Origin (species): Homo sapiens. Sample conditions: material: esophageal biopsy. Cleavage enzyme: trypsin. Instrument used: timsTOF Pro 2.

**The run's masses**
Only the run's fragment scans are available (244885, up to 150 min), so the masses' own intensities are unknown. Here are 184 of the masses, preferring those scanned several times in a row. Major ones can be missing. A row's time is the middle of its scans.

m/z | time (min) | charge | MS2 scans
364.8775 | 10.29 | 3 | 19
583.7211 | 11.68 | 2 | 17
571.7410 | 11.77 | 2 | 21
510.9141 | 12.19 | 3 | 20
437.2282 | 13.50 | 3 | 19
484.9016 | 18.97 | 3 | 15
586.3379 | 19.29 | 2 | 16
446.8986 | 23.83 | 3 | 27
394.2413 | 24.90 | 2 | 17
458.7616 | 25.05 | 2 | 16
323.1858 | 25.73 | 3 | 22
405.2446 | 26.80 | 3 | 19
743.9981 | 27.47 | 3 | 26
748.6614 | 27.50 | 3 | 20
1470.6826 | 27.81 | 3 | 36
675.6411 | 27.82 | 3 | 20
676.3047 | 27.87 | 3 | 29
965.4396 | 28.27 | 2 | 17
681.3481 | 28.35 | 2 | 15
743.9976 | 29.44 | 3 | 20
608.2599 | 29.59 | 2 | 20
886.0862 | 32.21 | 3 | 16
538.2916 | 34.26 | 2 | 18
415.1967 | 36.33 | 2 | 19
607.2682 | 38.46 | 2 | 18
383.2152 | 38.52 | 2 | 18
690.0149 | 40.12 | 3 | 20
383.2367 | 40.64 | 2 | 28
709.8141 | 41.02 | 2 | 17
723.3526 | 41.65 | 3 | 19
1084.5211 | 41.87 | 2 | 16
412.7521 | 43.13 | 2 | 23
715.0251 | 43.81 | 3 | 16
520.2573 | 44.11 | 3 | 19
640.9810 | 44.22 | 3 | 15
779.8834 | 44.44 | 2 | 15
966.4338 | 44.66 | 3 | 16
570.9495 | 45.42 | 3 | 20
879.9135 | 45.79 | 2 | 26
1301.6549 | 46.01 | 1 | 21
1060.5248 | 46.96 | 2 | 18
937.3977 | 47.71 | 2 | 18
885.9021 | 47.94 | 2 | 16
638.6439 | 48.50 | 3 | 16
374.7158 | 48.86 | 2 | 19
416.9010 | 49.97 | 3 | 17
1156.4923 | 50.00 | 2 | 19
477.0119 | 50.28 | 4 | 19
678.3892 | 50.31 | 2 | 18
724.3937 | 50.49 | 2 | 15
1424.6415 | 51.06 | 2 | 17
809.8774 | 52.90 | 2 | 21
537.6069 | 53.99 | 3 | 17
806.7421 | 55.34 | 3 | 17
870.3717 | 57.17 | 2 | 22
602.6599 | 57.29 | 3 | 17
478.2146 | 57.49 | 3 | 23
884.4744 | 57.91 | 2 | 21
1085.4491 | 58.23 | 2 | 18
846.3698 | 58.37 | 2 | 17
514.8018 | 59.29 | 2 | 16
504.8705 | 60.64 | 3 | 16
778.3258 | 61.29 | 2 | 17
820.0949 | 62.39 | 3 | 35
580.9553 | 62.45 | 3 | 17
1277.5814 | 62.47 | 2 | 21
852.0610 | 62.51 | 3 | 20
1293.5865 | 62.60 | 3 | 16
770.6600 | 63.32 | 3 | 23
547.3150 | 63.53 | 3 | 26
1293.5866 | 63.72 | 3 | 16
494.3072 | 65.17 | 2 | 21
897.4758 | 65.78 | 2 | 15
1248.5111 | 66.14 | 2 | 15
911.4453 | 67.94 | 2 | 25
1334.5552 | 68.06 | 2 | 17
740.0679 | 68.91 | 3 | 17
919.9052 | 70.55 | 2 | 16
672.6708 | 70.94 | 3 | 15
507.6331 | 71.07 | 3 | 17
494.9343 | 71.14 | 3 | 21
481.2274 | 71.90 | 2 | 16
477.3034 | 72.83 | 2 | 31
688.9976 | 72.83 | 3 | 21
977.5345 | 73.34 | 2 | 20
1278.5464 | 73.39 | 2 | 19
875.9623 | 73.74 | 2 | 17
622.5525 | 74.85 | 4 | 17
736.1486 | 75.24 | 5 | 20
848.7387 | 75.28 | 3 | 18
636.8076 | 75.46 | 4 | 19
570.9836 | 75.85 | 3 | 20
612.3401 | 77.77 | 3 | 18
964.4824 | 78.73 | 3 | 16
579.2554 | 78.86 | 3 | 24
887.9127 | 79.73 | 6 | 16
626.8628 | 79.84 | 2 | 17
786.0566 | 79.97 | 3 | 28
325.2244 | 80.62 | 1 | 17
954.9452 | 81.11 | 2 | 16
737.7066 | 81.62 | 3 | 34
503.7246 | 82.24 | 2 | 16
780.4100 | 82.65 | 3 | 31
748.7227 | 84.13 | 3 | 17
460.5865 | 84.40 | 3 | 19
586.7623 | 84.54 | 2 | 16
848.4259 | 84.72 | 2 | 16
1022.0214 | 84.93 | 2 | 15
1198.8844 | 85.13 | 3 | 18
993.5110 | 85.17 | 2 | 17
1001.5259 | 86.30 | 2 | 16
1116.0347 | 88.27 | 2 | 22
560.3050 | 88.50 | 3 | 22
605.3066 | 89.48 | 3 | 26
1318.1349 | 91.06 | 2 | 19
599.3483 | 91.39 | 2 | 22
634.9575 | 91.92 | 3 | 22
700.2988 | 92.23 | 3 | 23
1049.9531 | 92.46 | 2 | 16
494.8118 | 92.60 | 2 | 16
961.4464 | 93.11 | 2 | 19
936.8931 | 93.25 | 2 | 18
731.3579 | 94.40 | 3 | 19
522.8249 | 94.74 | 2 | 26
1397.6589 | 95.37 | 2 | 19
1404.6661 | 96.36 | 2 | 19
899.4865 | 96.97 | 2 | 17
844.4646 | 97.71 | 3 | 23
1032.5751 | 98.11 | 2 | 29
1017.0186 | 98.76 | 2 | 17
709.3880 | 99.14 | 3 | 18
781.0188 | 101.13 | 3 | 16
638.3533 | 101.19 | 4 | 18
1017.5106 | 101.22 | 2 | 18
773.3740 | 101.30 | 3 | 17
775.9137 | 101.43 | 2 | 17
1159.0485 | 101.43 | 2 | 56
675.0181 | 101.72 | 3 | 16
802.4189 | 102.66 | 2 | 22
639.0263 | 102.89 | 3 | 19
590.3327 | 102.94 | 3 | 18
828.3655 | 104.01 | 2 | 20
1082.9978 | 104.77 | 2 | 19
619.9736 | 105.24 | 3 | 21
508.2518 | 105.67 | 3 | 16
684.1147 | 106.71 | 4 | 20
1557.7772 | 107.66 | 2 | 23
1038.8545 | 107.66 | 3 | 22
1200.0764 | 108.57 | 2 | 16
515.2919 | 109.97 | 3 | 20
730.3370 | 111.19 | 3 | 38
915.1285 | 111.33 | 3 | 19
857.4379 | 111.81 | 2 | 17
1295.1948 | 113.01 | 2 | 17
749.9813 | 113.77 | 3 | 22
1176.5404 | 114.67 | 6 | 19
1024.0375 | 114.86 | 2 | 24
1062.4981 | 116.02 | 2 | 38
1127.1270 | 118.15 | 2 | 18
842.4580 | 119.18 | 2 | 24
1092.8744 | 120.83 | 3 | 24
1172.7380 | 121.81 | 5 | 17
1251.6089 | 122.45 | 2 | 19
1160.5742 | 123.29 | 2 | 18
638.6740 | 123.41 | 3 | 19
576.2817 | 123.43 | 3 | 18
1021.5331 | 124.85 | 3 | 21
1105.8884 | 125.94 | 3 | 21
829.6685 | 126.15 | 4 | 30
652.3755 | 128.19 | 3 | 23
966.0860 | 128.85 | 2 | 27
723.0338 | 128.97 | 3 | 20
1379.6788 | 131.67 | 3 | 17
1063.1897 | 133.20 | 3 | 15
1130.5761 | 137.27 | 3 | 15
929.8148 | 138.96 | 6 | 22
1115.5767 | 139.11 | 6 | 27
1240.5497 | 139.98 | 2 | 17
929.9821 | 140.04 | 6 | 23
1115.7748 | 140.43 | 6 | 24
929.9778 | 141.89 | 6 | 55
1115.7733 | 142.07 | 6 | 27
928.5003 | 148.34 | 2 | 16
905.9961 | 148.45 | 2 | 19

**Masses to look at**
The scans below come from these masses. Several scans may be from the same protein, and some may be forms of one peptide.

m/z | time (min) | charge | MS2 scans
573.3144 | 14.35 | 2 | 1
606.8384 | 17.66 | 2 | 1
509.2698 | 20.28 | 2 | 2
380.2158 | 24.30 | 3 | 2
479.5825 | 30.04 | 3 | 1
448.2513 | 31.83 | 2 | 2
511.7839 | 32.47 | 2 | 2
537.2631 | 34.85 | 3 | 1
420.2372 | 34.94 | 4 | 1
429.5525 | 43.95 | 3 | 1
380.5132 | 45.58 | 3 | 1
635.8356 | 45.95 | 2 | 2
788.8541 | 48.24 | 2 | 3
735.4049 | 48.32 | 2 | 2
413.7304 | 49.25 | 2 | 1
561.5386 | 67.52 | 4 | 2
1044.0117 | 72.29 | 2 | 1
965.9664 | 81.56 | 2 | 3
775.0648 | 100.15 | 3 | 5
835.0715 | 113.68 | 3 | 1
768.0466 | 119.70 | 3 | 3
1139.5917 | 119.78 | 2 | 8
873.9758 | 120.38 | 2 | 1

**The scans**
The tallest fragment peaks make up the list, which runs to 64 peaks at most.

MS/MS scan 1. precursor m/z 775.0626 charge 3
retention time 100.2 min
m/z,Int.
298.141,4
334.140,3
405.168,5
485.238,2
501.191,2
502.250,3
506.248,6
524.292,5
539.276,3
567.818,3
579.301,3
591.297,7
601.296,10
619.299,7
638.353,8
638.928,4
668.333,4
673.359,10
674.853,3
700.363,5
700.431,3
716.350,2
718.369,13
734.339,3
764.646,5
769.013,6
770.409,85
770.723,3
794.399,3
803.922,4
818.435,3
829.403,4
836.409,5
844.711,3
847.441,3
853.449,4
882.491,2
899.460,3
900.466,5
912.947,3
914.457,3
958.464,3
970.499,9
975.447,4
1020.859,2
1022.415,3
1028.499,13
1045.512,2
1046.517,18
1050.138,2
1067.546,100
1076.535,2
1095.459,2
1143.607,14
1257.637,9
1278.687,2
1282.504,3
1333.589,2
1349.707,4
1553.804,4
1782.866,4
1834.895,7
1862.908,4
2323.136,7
Best candidate: GFEATLVQEAPIPAEPGALQER
Posterior probability: 0.90
Other possibilities: none
Ion assignments:
mz,ion
1067.55,y10
770.41,y7
1046.52,b10
1028.50,b10-H2O
718.37,b7
601.30,b6-H2O
673.36,y6
970.50,y9
619.30,b6
700.36,b7-H2O
829.40,b8-NH3
1553.80,b15
298.14,int EAP
674.85,y13^2
958.46,b9-NH3
794.40,y15-H2O^2
899.46,y8
334.14,b3

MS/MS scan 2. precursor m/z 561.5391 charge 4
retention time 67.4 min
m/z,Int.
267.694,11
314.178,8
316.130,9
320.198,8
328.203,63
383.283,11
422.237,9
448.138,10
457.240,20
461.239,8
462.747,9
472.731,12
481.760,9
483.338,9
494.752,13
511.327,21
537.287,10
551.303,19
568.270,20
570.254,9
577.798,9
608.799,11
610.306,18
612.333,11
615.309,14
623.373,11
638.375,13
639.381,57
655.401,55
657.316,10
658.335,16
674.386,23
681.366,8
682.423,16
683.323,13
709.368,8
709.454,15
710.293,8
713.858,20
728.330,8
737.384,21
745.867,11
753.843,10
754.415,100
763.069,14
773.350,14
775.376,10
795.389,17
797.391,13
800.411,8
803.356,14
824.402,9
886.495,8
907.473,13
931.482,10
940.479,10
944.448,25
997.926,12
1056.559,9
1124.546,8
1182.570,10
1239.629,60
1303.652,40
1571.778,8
Best candidate: RILQQDWSDLM(ox)ADPAGVRR
Posterior probability: 0.99
Other possibilities: none
Ion assignments:
mz,ion
754.42,b6
328.20,y6^2
639.38,b5
655.40,y6
1303.65,y12
511.33,b4
737.38,b6-NH3
551.30,y10^2
638.38,y6-NH3
494.75,y9^2
383.28,b3
608.80,y11^2
483.34,a4
1124.55,b9-H2O
320.20,b5^2

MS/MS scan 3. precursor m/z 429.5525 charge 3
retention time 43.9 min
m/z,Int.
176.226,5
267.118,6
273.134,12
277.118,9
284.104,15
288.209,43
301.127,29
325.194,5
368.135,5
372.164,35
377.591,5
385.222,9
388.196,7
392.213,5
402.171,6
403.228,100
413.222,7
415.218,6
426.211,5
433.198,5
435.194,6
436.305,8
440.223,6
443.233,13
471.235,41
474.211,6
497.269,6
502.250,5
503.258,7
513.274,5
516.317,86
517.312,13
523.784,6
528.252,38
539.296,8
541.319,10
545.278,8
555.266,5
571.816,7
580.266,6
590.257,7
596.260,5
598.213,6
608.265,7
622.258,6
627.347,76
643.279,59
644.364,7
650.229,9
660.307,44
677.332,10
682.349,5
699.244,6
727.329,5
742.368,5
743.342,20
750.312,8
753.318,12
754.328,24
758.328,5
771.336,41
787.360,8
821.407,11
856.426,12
Best candidate: YHAVGDQLDLR
Posterior probability: 0.99
Other possibilities: none
Ion assignments:
mz,ion
403.23,y3
627.35,y5-NH3
643.28,b6
771.34,b7
471.24,b4
528.25,b5
372.16,b3
301.13,b2
743.34,a7
273.13,a2
644.36,y5
742.37,y6-NH3

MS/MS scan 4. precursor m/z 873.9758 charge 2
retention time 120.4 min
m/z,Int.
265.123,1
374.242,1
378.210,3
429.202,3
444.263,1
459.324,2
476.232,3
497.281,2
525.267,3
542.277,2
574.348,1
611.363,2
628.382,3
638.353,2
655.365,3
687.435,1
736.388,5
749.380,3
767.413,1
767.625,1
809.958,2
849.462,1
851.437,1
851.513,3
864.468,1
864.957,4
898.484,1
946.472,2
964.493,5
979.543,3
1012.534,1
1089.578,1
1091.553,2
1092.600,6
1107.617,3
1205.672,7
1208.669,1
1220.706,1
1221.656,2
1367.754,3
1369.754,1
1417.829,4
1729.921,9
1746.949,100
Best candidate: EAEVLLKDLFLDVDK
Posterior probability: 0.99
Other possibilities: none
Ion assignments:
mz,ion
1746.95,p
1205.67,y10
1092.60,y9
736.39,y6
964.49,y8
1417.83,y12
476.23,y4
655.37,b6
429.20,b4
542.28,b5
497.28,b9-H2O^2
946.47,y8-H2O
898.48,b8
374.24,int LFL
849.46,y7

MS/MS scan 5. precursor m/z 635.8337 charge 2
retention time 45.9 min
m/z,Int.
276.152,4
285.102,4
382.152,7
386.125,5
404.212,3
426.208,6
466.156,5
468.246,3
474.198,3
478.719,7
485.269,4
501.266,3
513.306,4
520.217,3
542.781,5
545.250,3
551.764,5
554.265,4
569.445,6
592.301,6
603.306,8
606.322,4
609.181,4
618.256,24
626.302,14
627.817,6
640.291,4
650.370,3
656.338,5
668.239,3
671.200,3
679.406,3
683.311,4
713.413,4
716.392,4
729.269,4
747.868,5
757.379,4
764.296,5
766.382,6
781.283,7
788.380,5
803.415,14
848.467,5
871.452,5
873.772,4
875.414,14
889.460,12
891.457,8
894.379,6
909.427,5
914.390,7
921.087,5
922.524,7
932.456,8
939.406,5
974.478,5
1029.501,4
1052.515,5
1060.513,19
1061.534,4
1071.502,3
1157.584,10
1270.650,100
Best candidate: PLQESIQAQEK
Posterior probability: 0.90
Other possibilities: none
Ion assignments:
mz,ion
1270.65,p
1060.51,y9
803.42,y7
603.31,y5
932.46,y8
716.39,y6
276.15,y2
404.21,y3
468.25,b4

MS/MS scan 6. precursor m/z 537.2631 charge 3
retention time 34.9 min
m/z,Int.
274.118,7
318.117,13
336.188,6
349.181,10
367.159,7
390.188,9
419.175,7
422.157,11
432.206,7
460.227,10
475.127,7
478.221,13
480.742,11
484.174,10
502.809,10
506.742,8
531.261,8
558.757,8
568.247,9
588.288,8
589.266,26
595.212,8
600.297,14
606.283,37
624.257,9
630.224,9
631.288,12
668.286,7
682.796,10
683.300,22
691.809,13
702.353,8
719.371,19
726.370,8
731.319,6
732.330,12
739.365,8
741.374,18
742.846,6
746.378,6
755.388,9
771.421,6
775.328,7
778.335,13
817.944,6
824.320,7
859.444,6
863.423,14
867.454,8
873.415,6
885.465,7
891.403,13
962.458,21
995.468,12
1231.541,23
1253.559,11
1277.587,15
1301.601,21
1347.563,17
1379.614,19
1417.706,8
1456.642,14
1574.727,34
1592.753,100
Best candidate: KVEQDPGLLQESSR with an aluminium ion in place of three protons (+23.958 Da); the site is not settled
Posterior probability: 0.90
Other possibilities: none
Ion assignments:
mz,ion
606.28,y5
589.27,y5-NH3
683.30,y12-NH3^2
719.37,y6
863.42,a8
891.40,b8
778.34,b7
691.81,y12^2
478.22,y4
732.33,y13-H2O^2
1253.56,y11
349.18,y3
682.80,y12-H2O^2
624.26,b5
531.26,p-H2O^3
702.35,y6-NH3
873.42,b8-H2O

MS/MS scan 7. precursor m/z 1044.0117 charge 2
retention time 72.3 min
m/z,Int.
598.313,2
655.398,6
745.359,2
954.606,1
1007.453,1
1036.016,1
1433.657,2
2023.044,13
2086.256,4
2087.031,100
Best candidate: ILQQDWSDLM(ox)ADPAGVRR
Posterior probability: 0.60
Other possibilities: none
Ion assignments:
mz,ion
2087.03,p
655.40,y6
598.31,b5
745.36,y13^2

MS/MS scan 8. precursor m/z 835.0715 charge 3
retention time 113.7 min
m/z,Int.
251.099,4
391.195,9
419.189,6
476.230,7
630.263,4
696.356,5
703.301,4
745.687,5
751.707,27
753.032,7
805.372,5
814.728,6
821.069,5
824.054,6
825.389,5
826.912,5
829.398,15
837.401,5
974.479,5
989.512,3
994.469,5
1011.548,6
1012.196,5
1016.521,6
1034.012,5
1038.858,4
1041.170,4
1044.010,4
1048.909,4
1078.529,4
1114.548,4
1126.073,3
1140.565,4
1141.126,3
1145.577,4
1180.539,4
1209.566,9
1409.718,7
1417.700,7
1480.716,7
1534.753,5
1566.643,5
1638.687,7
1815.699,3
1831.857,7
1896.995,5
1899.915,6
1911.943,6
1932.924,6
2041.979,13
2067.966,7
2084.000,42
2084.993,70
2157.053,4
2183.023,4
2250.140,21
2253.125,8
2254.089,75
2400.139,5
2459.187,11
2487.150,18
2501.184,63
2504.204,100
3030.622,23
Best candidate: not identified

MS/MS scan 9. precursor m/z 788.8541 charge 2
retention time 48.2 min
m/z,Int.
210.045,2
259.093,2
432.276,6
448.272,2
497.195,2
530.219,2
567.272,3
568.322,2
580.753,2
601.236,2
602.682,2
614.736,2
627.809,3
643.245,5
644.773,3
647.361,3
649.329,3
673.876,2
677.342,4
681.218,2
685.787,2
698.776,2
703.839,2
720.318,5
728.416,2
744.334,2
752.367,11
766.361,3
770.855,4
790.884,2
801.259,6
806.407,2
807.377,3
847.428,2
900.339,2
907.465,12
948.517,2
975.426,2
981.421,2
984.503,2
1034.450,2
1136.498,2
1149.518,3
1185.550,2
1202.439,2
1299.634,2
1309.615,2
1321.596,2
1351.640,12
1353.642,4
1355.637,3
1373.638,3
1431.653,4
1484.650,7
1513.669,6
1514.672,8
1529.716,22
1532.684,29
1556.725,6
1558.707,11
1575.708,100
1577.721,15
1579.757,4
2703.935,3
Best candidate: FQEEADSVSQTLAK and an aluminium ion in place of three protons (+23.958 Da), position not fixed by the fragments
Posterior probability: 0.30
Other possibilities: none
Ion assignments:
mz,ion
432.28,y4
647.36,y6
728.42,y7-H2O
948.52,y9

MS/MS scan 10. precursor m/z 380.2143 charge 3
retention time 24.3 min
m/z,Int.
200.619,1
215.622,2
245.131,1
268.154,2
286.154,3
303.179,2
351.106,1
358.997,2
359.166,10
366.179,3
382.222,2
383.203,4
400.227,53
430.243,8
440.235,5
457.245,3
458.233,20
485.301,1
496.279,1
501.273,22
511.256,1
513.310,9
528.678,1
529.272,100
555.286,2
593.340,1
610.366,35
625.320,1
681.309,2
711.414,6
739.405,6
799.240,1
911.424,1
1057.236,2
Best candidate: SRDVAPLPQR
Posterior probability: 0.99
Other possibilities: none
Ion assignments:
mz,ion
529.27,b5
400.23,y3
610.37,y5
501.27,a5
458.23,b4
359.17,b3
513.31,y4
739.41,b7
711.41,a7
383.20,y3-NH3
286.15,y2-NH3
382.22,y7-NH3^2
303.18,y2
200.62,y3^2
496.28,y4-NH3
511.26,b5-H2O
593.34,y5-NH3

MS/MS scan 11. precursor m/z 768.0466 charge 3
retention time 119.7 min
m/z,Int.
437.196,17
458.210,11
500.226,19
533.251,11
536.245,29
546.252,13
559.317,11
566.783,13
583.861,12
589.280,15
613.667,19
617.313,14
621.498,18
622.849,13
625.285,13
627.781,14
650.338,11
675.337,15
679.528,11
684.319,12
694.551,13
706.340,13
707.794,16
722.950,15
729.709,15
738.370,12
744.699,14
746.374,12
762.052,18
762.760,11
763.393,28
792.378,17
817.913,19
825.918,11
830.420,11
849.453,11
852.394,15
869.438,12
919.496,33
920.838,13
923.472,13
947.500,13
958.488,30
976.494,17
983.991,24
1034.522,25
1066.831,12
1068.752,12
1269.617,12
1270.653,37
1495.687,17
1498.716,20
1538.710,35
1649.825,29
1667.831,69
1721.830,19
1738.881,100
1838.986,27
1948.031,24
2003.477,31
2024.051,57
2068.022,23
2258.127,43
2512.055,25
Best candidate: not identified

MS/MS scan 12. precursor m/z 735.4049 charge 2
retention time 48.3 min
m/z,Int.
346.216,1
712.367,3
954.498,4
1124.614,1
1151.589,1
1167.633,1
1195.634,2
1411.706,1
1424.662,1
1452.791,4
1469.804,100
Best candidate: RAGLQADLEVAAQK
Posterior probability: 0.90
Other possibilities: none
Ion assignments:
mz,ion
1469.80,p
954.50,b9
712.37,b7
1195.63,b12
1124.61,b11
1167.63,y11-H2O

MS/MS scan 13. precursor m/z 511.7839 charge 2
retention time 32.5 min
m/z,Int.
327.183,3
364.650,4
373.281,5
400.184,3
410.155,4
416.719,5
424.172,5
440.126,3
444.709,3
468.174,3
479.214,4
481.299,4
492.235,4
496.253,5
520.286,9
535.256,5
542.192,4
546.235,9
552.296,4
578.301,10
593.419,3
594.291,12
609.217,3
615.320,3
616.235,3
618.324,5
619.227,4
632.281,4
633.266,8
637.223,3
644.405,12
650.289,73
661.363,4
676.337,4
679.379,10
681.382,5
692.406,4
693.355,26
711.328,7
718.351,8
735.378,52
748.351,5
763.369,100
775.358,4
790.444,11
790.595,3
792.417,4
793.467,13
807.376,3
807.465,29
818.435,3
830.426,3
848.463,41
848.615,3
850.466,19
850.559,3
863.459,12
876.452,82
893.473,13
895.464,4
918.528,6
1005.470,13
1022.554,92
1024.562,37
Best candidate: SQYRDLLK
Posterior probability: 0.99
Other possibilities: none
Ion assignments:
mz,ion
763.37,b6
1022.55,p
876.45,b7
650.29,b5
735.38,a6
848.46,a7
807.47,y6
644.41,y5
790.44,y6-NH3
633.27,b5-NH3
373.28,y3
535.26,b4
632.28,b5-H2O

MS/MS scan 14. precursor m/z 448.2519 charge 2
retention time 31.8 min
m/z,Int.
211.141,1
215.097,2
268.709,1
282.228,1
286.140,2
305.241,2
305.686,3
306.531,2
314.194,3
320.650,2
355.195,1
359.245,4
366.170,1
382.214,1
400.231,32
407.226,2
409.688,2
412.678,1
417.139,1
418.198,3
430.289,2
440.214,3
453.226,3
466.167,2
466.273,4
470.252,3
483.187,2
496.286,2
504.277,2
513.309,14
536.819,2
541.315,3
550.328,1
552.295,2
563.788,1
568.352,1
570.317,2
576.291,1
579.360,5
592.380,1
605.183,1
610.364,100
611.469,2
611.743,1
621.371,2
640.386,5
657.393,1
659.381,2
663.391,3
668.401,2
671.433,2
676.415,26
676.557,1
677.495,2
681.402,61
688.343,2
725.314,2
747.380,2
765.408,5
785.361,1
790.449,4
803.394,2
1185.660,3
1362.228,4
Against scan 10, this peptide measures about 243.13 Da lighter. The peaks in common include scan 10's y3, y4 and y5. Moved by the same mass: that scan's b5 to 286.14 (b3 here), b7 to 496.29 (b5 here).
Best candidate: DVAPLPQR
Posterior probability: 0.99
Other possibilities: none
Ion assignments:
mz,ion
610.36,y5
681.40,y6
400.23,y3
513.31,y4
305.69,y5^2
286.14,b3
496.29,b5

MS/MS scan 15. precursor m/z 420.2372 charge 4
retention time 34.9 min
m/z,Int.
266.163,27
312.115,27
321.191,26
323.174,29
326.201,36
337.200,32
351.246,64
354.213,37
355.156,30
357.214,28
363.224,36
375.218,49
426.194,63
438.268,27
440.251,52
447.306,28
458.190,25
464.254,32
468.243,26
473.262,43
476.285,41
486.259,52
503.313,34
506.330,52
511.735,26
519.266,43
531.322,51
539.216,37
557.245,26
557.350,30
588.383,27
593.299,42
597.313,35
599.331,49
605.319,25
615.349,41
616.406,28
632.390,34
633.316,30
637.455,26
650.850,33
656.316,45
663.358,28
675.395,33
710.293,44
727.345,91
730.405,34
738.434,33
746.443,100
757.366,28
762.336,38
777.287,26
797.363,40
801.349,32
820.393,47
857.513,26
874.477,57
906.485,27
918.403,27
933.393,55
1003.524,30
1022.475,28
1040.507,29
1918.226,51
Best candidate: LKHPQAEEIEKDIK
Posterior probability: 0.90
Other possibilities: none
Ion assignments:
mz,ion
351.25,a3
874.48,y7
375.22,y3
593.30,y10-NH3^2
476.29,b4
503.31,y4
675.40,b6
1003.52,y8
357.21,y3-H2O

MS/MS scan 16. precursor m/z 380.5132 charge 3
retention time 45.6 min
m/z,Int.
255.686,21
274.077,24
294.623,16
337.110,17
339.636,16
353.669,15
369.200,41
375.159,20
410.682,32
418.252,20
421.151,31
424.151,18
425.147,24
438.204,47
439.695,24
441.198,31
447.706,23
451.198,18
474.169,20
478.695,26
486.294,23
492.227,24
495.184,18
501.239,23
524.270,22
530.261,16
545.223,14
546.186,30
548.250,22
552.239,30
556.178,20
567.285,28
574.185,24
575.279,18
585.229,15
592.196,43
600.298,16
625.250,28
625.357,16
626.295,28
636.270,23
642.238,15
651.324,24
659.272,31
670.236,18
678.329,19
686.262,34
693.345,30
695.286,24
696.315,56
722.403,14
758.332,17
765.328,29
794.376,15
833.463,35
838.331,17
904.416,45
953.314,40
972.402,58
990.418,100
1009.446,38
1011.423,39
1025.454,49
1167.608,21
Best candidate: unknown

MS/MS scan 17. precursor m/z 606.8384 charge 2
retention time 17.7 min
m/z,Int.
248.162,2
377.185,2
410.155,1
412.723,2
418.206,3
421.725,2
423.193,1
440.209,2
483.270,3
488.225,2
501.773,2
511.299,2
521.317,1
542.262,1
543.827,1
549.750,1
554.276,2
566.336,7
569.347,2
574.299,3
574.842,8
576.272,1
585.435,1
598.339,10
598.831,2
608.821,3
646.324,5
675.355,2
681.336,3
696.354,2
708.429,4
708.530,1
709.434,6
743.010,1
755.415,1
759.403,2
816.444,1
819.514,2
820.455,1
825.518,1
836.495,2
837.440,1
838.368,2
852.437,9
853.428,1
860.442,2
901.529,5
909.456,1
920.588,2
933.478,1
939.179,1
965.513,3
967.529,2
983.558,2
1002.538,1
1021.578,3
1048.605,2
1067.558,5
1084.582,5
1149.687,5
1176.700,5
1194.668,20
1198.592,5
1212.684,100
Best candidate: KTM(ox)QPHLLTK
Posterior probability: 0.99
Other possibilities: none
Ion assignments:
mz,ion
598.34,p-NH3^2
852.44,b7
574.84,p-CH4SO^2
1084.58,y9
901.53,b8-CH4SO
1067.56,y9-NH3
708.43,y6
483.27,b8^2
418.21,b7-NH3^2
965.51,b8
377.19,b3
248.16,y2
488.23,b4-NH3
836.50,y7
675.36,b6-CH4SO

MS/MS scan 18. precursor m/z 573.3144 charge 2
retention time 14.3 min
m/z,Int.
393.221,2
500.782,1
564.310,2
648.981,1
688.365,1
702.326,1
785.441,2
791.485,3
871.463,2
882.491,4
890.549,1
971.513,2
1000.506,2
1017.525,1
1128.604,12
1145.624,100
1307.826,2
Best candidate: KELSEDIRR
Posterior probability: 0.90
Other possibilities: none
Ion assignments:
mz,ion
1145.62,p
971.51,b8
564.31,p-H2O^2
871.46,y7-NH3
1000.51,y8-NH3
688.37,y5
1017.53,y8
702.33,b6

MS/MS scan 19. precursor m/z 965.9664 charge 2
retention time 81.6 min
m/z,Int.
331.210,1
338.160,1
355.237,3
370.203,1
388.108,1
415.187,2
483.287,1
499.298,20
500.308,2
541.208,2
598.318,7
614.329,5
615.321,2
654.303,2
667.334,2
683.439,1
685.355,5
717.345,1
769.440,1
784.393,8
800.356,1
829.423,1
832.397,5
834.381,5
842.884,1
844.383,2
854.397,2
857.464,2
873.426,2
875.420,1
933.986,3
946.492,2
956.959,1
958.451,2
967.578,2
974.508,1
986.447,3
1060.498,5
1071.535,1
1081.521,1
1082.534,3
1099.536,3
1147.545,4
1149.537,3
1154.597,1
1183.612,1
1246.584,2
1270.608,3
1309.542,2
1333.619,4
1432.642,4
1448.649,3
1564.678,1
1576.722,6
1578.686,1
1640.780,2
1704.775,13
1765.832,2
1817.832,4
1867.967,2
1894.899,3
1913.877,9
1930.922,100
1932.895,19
Best candidate: ILQQDWSDLM(ox)ADPAGVR
Posterior probability: 0.99
Other possibilities: none
Ion assignments:
mz,ion
1930.92,p
499.30,y5
1704.78,y15
784.39,b6
598.32,b5
1576.72,y14
832.40,y8
614.33,y6
1060.50,y10
685.36,y7
1147.55,y11
1817.83,y16
1432.64,b12
1333.62,y12
1099.54,b9
355.24,b3
1448.65,y13
986.45,b8
1082.53,b9-NH3
854.40,b7-NH3
844.38,y15-NH3^2
1246.58,b10
956.96,p-H2O^2
1081.52,b9-H2O
331.21,y3
483.29,b4

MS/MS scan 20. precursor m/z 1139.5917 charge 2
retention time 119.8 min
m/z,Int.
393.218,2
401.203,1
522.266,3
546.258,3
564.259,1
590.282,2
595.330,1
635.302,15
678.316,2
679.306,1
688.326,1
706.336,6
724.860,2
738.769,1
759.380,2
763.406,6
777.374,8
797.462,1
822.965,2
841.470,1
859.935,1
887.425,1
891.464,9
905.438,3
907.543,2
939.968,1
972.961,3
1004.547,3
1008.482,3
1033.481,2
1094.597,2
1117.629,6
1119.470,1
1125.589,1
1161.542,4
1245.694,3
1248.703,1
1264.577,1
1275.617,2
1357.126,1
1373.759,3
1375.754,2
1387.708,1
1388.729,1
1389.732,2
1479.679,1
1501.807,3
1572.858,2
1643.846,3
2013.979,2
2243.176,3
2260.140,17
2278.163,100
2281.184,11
Best candidate: AYTEVAAAQQQLLQQLEFAR
Posterior probability: 0.99
Other possibilities: none
Ion assignments:
mz,ion
2278.16,p
635.30,b6
891.46,y7
777.37,b8
763.41,y6
706.34,b7
1117.63,y9
1161.54,b11
546.26,b5-H2O
1245.69,y10
1373.76,y11
1643.85,b15
1004.55,y8
522.27,y4
1501.81,y12
905.44,b9
1033.48,b10
393.22,y3
1572.86,y13
759.38,b8-H2O
401.20,int TEVA
688.33,b7-H2O
564.26,b5
887.43,b9-H2O
1387.71,b13

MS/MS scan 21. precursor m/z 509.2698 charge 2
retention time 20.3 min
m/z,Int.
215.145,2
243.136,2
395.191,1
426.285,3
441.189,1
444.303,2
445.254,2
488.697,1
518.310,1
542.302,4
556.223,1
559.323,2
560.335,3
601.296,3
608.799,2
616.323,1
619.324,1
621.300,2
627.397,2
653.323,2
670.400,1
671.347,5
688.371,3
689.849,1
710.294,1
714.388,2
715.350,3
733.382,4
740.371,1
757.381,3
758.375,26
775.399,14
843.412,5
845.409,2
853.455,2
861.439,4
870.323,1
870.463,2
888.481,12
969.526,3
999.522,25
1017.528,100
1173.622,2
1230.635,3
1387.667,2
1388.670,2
Best candidate: ELSEDIRR
Posterior probability: 0.99
Other possibilities: none
Ion assignments:
mz,ion
1017.53,p
758.38,y6-NH3
775.40,y6
888.48,y7
671.35,y5-NH3
843.41,b7
542.30,y4-NH3
757.38,y6-H2O
688.37,y5
444.30,y3
870.46,y7-H2O
559.32,y4
243.14,b2
441.19,b4-H2O
556.22,b5-H2O

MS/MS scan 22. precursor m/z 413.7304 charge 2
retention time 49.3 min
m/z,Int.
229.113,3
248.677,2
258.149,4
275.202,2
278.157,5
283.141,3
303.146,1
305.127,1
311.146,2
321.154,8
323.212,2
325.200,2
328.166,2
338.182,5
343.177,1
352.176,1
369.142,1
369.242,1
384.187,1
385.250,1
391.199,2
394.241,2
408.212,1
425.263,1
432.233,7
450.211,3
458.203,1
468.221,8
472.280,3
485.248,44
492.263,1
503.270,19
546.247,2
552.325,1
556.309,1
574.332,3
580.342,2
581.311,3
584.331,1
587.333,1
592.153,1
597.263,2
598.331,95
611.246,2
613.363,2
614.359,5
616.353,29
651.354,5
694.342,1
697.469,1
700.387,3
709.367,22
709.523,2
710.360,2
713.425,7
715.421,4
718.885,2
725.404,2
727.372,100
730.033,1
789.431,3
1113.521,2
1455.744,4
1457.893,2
Best candidate: (pyro)-QVLAWAR
Posterior probability: 0.90
Other possibilities: none
Ion assignments:
mz,ion
616.35,y5
503.27,y4
432.23,y3
715.42,y6
581.31,b5

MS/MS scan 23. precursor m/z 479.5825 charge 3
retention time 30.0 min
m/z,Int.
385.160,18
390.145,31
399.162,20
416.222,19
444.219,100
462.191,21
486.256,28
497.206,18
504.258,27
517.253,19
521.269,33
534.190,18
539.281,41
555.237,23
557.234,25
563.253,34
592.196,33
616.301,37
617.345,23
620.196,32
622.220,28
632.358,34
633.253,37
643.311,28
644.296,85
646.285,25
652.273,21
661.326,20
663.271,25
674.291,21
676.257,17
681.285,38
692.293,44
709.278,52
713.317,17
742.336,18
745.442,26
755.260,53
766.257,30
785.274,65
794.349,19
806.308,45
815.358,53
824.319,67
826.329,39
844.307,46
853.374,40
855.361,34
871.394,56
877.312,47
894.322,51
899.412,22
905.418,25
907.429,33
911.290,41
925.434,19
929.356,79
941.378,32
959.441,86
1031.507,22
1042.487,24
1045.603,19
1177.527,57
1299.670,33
Best candidate: HPQAEEIEKDIK
Posterior probability: 0.90
Other possibilities: none
Ion assignments:
mz,ion
1177.53,b10
692.29,b6
632.36,y5
563.25,b5
1299.67,y11
745.44,y6
674.29,b6-H2O

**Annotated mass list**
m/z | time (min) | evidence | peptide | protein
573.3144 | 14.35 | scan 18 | KELSEDIRR | EVPL
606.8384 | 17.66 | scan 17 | KTM(ox)QPHLLTK | EVPL
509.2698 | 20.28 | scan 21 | ELSEDIRR | EVPL
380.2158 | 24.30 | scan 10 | SRDVAPLPQR | EVPL
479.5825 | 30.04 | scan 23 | HPQAEEIEKDIK | EVPL
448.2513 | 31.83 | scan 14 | DVAPLPQR | EVPL
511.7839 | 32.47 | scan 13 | SQYRDLLK | EVPL
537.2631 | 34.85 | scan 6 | KVEQDPGLLQESSR with an aluminium ion in place of three protons (+23.958 Da); the site is not settled | EVPL
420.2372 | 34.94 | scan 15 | LKHPQAEEIEKDIK | EVPL
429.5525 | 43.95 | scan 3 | YHAVGDQLDLR | EVPL
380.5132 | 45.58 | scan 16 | unassigned | -
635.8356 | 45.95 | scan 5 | PLQESIQAQEK | EVPL
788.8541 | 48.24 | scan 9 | FQEEADSVSQTLAK plus an aluminium ion in place of three protons (+23.958 Da), site not determined (only a guess) | EVPL, if the peptide is right
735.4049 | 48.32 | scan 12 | RAGLQADLEVAAQK | EVPL
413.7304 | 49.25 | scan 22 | (pyro)-QVLAWAR | EVPL
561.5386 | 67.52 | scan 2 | RILQQDWSDLM(ox)ADPAGVRR | EVPL (or a close relative)
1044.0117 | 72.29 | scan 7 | ILQQDWSDLM(ox)ADPAGVRR (uncertain) | EVPL (or a close relative), if the peptide is right
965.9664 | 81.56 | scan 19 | ILQQDWSDLM(ox)ADPAGVR | EVPL (or a close relative)
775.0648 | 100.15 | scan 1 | GFEATLVQEAPIPAEPGALQER | EVPL
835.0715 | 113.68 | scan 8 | unassigned | -
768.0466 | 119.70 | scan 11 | unassigned | -
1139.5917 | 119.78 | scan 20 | AYTEVAAAQQQLLQQLEFAR | EVPL
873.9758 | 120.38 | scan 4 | EAEVLLKDLFLDVDK | EVPL (or a close relative)

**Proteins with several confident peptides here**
- Scans 1, 2, 3, 4, 5, 6, 10, 12, 13, 14, 15, 17, 18, 19, 20, 21, 22 and 23: 18 peptides of Envoplakin (EVPL, Q92817). These scans cover residues 89-103, 107-120, 209-216, 248-266, 399-408, 544-550, 650-671, 731-741, 848-858, 863-882, 888-896, 986-999, 1008-1017 and 1141-1154 of its 2033 residues. 3 of the peptides could also come from a close relative. Scans 7 and 9 may belong here too.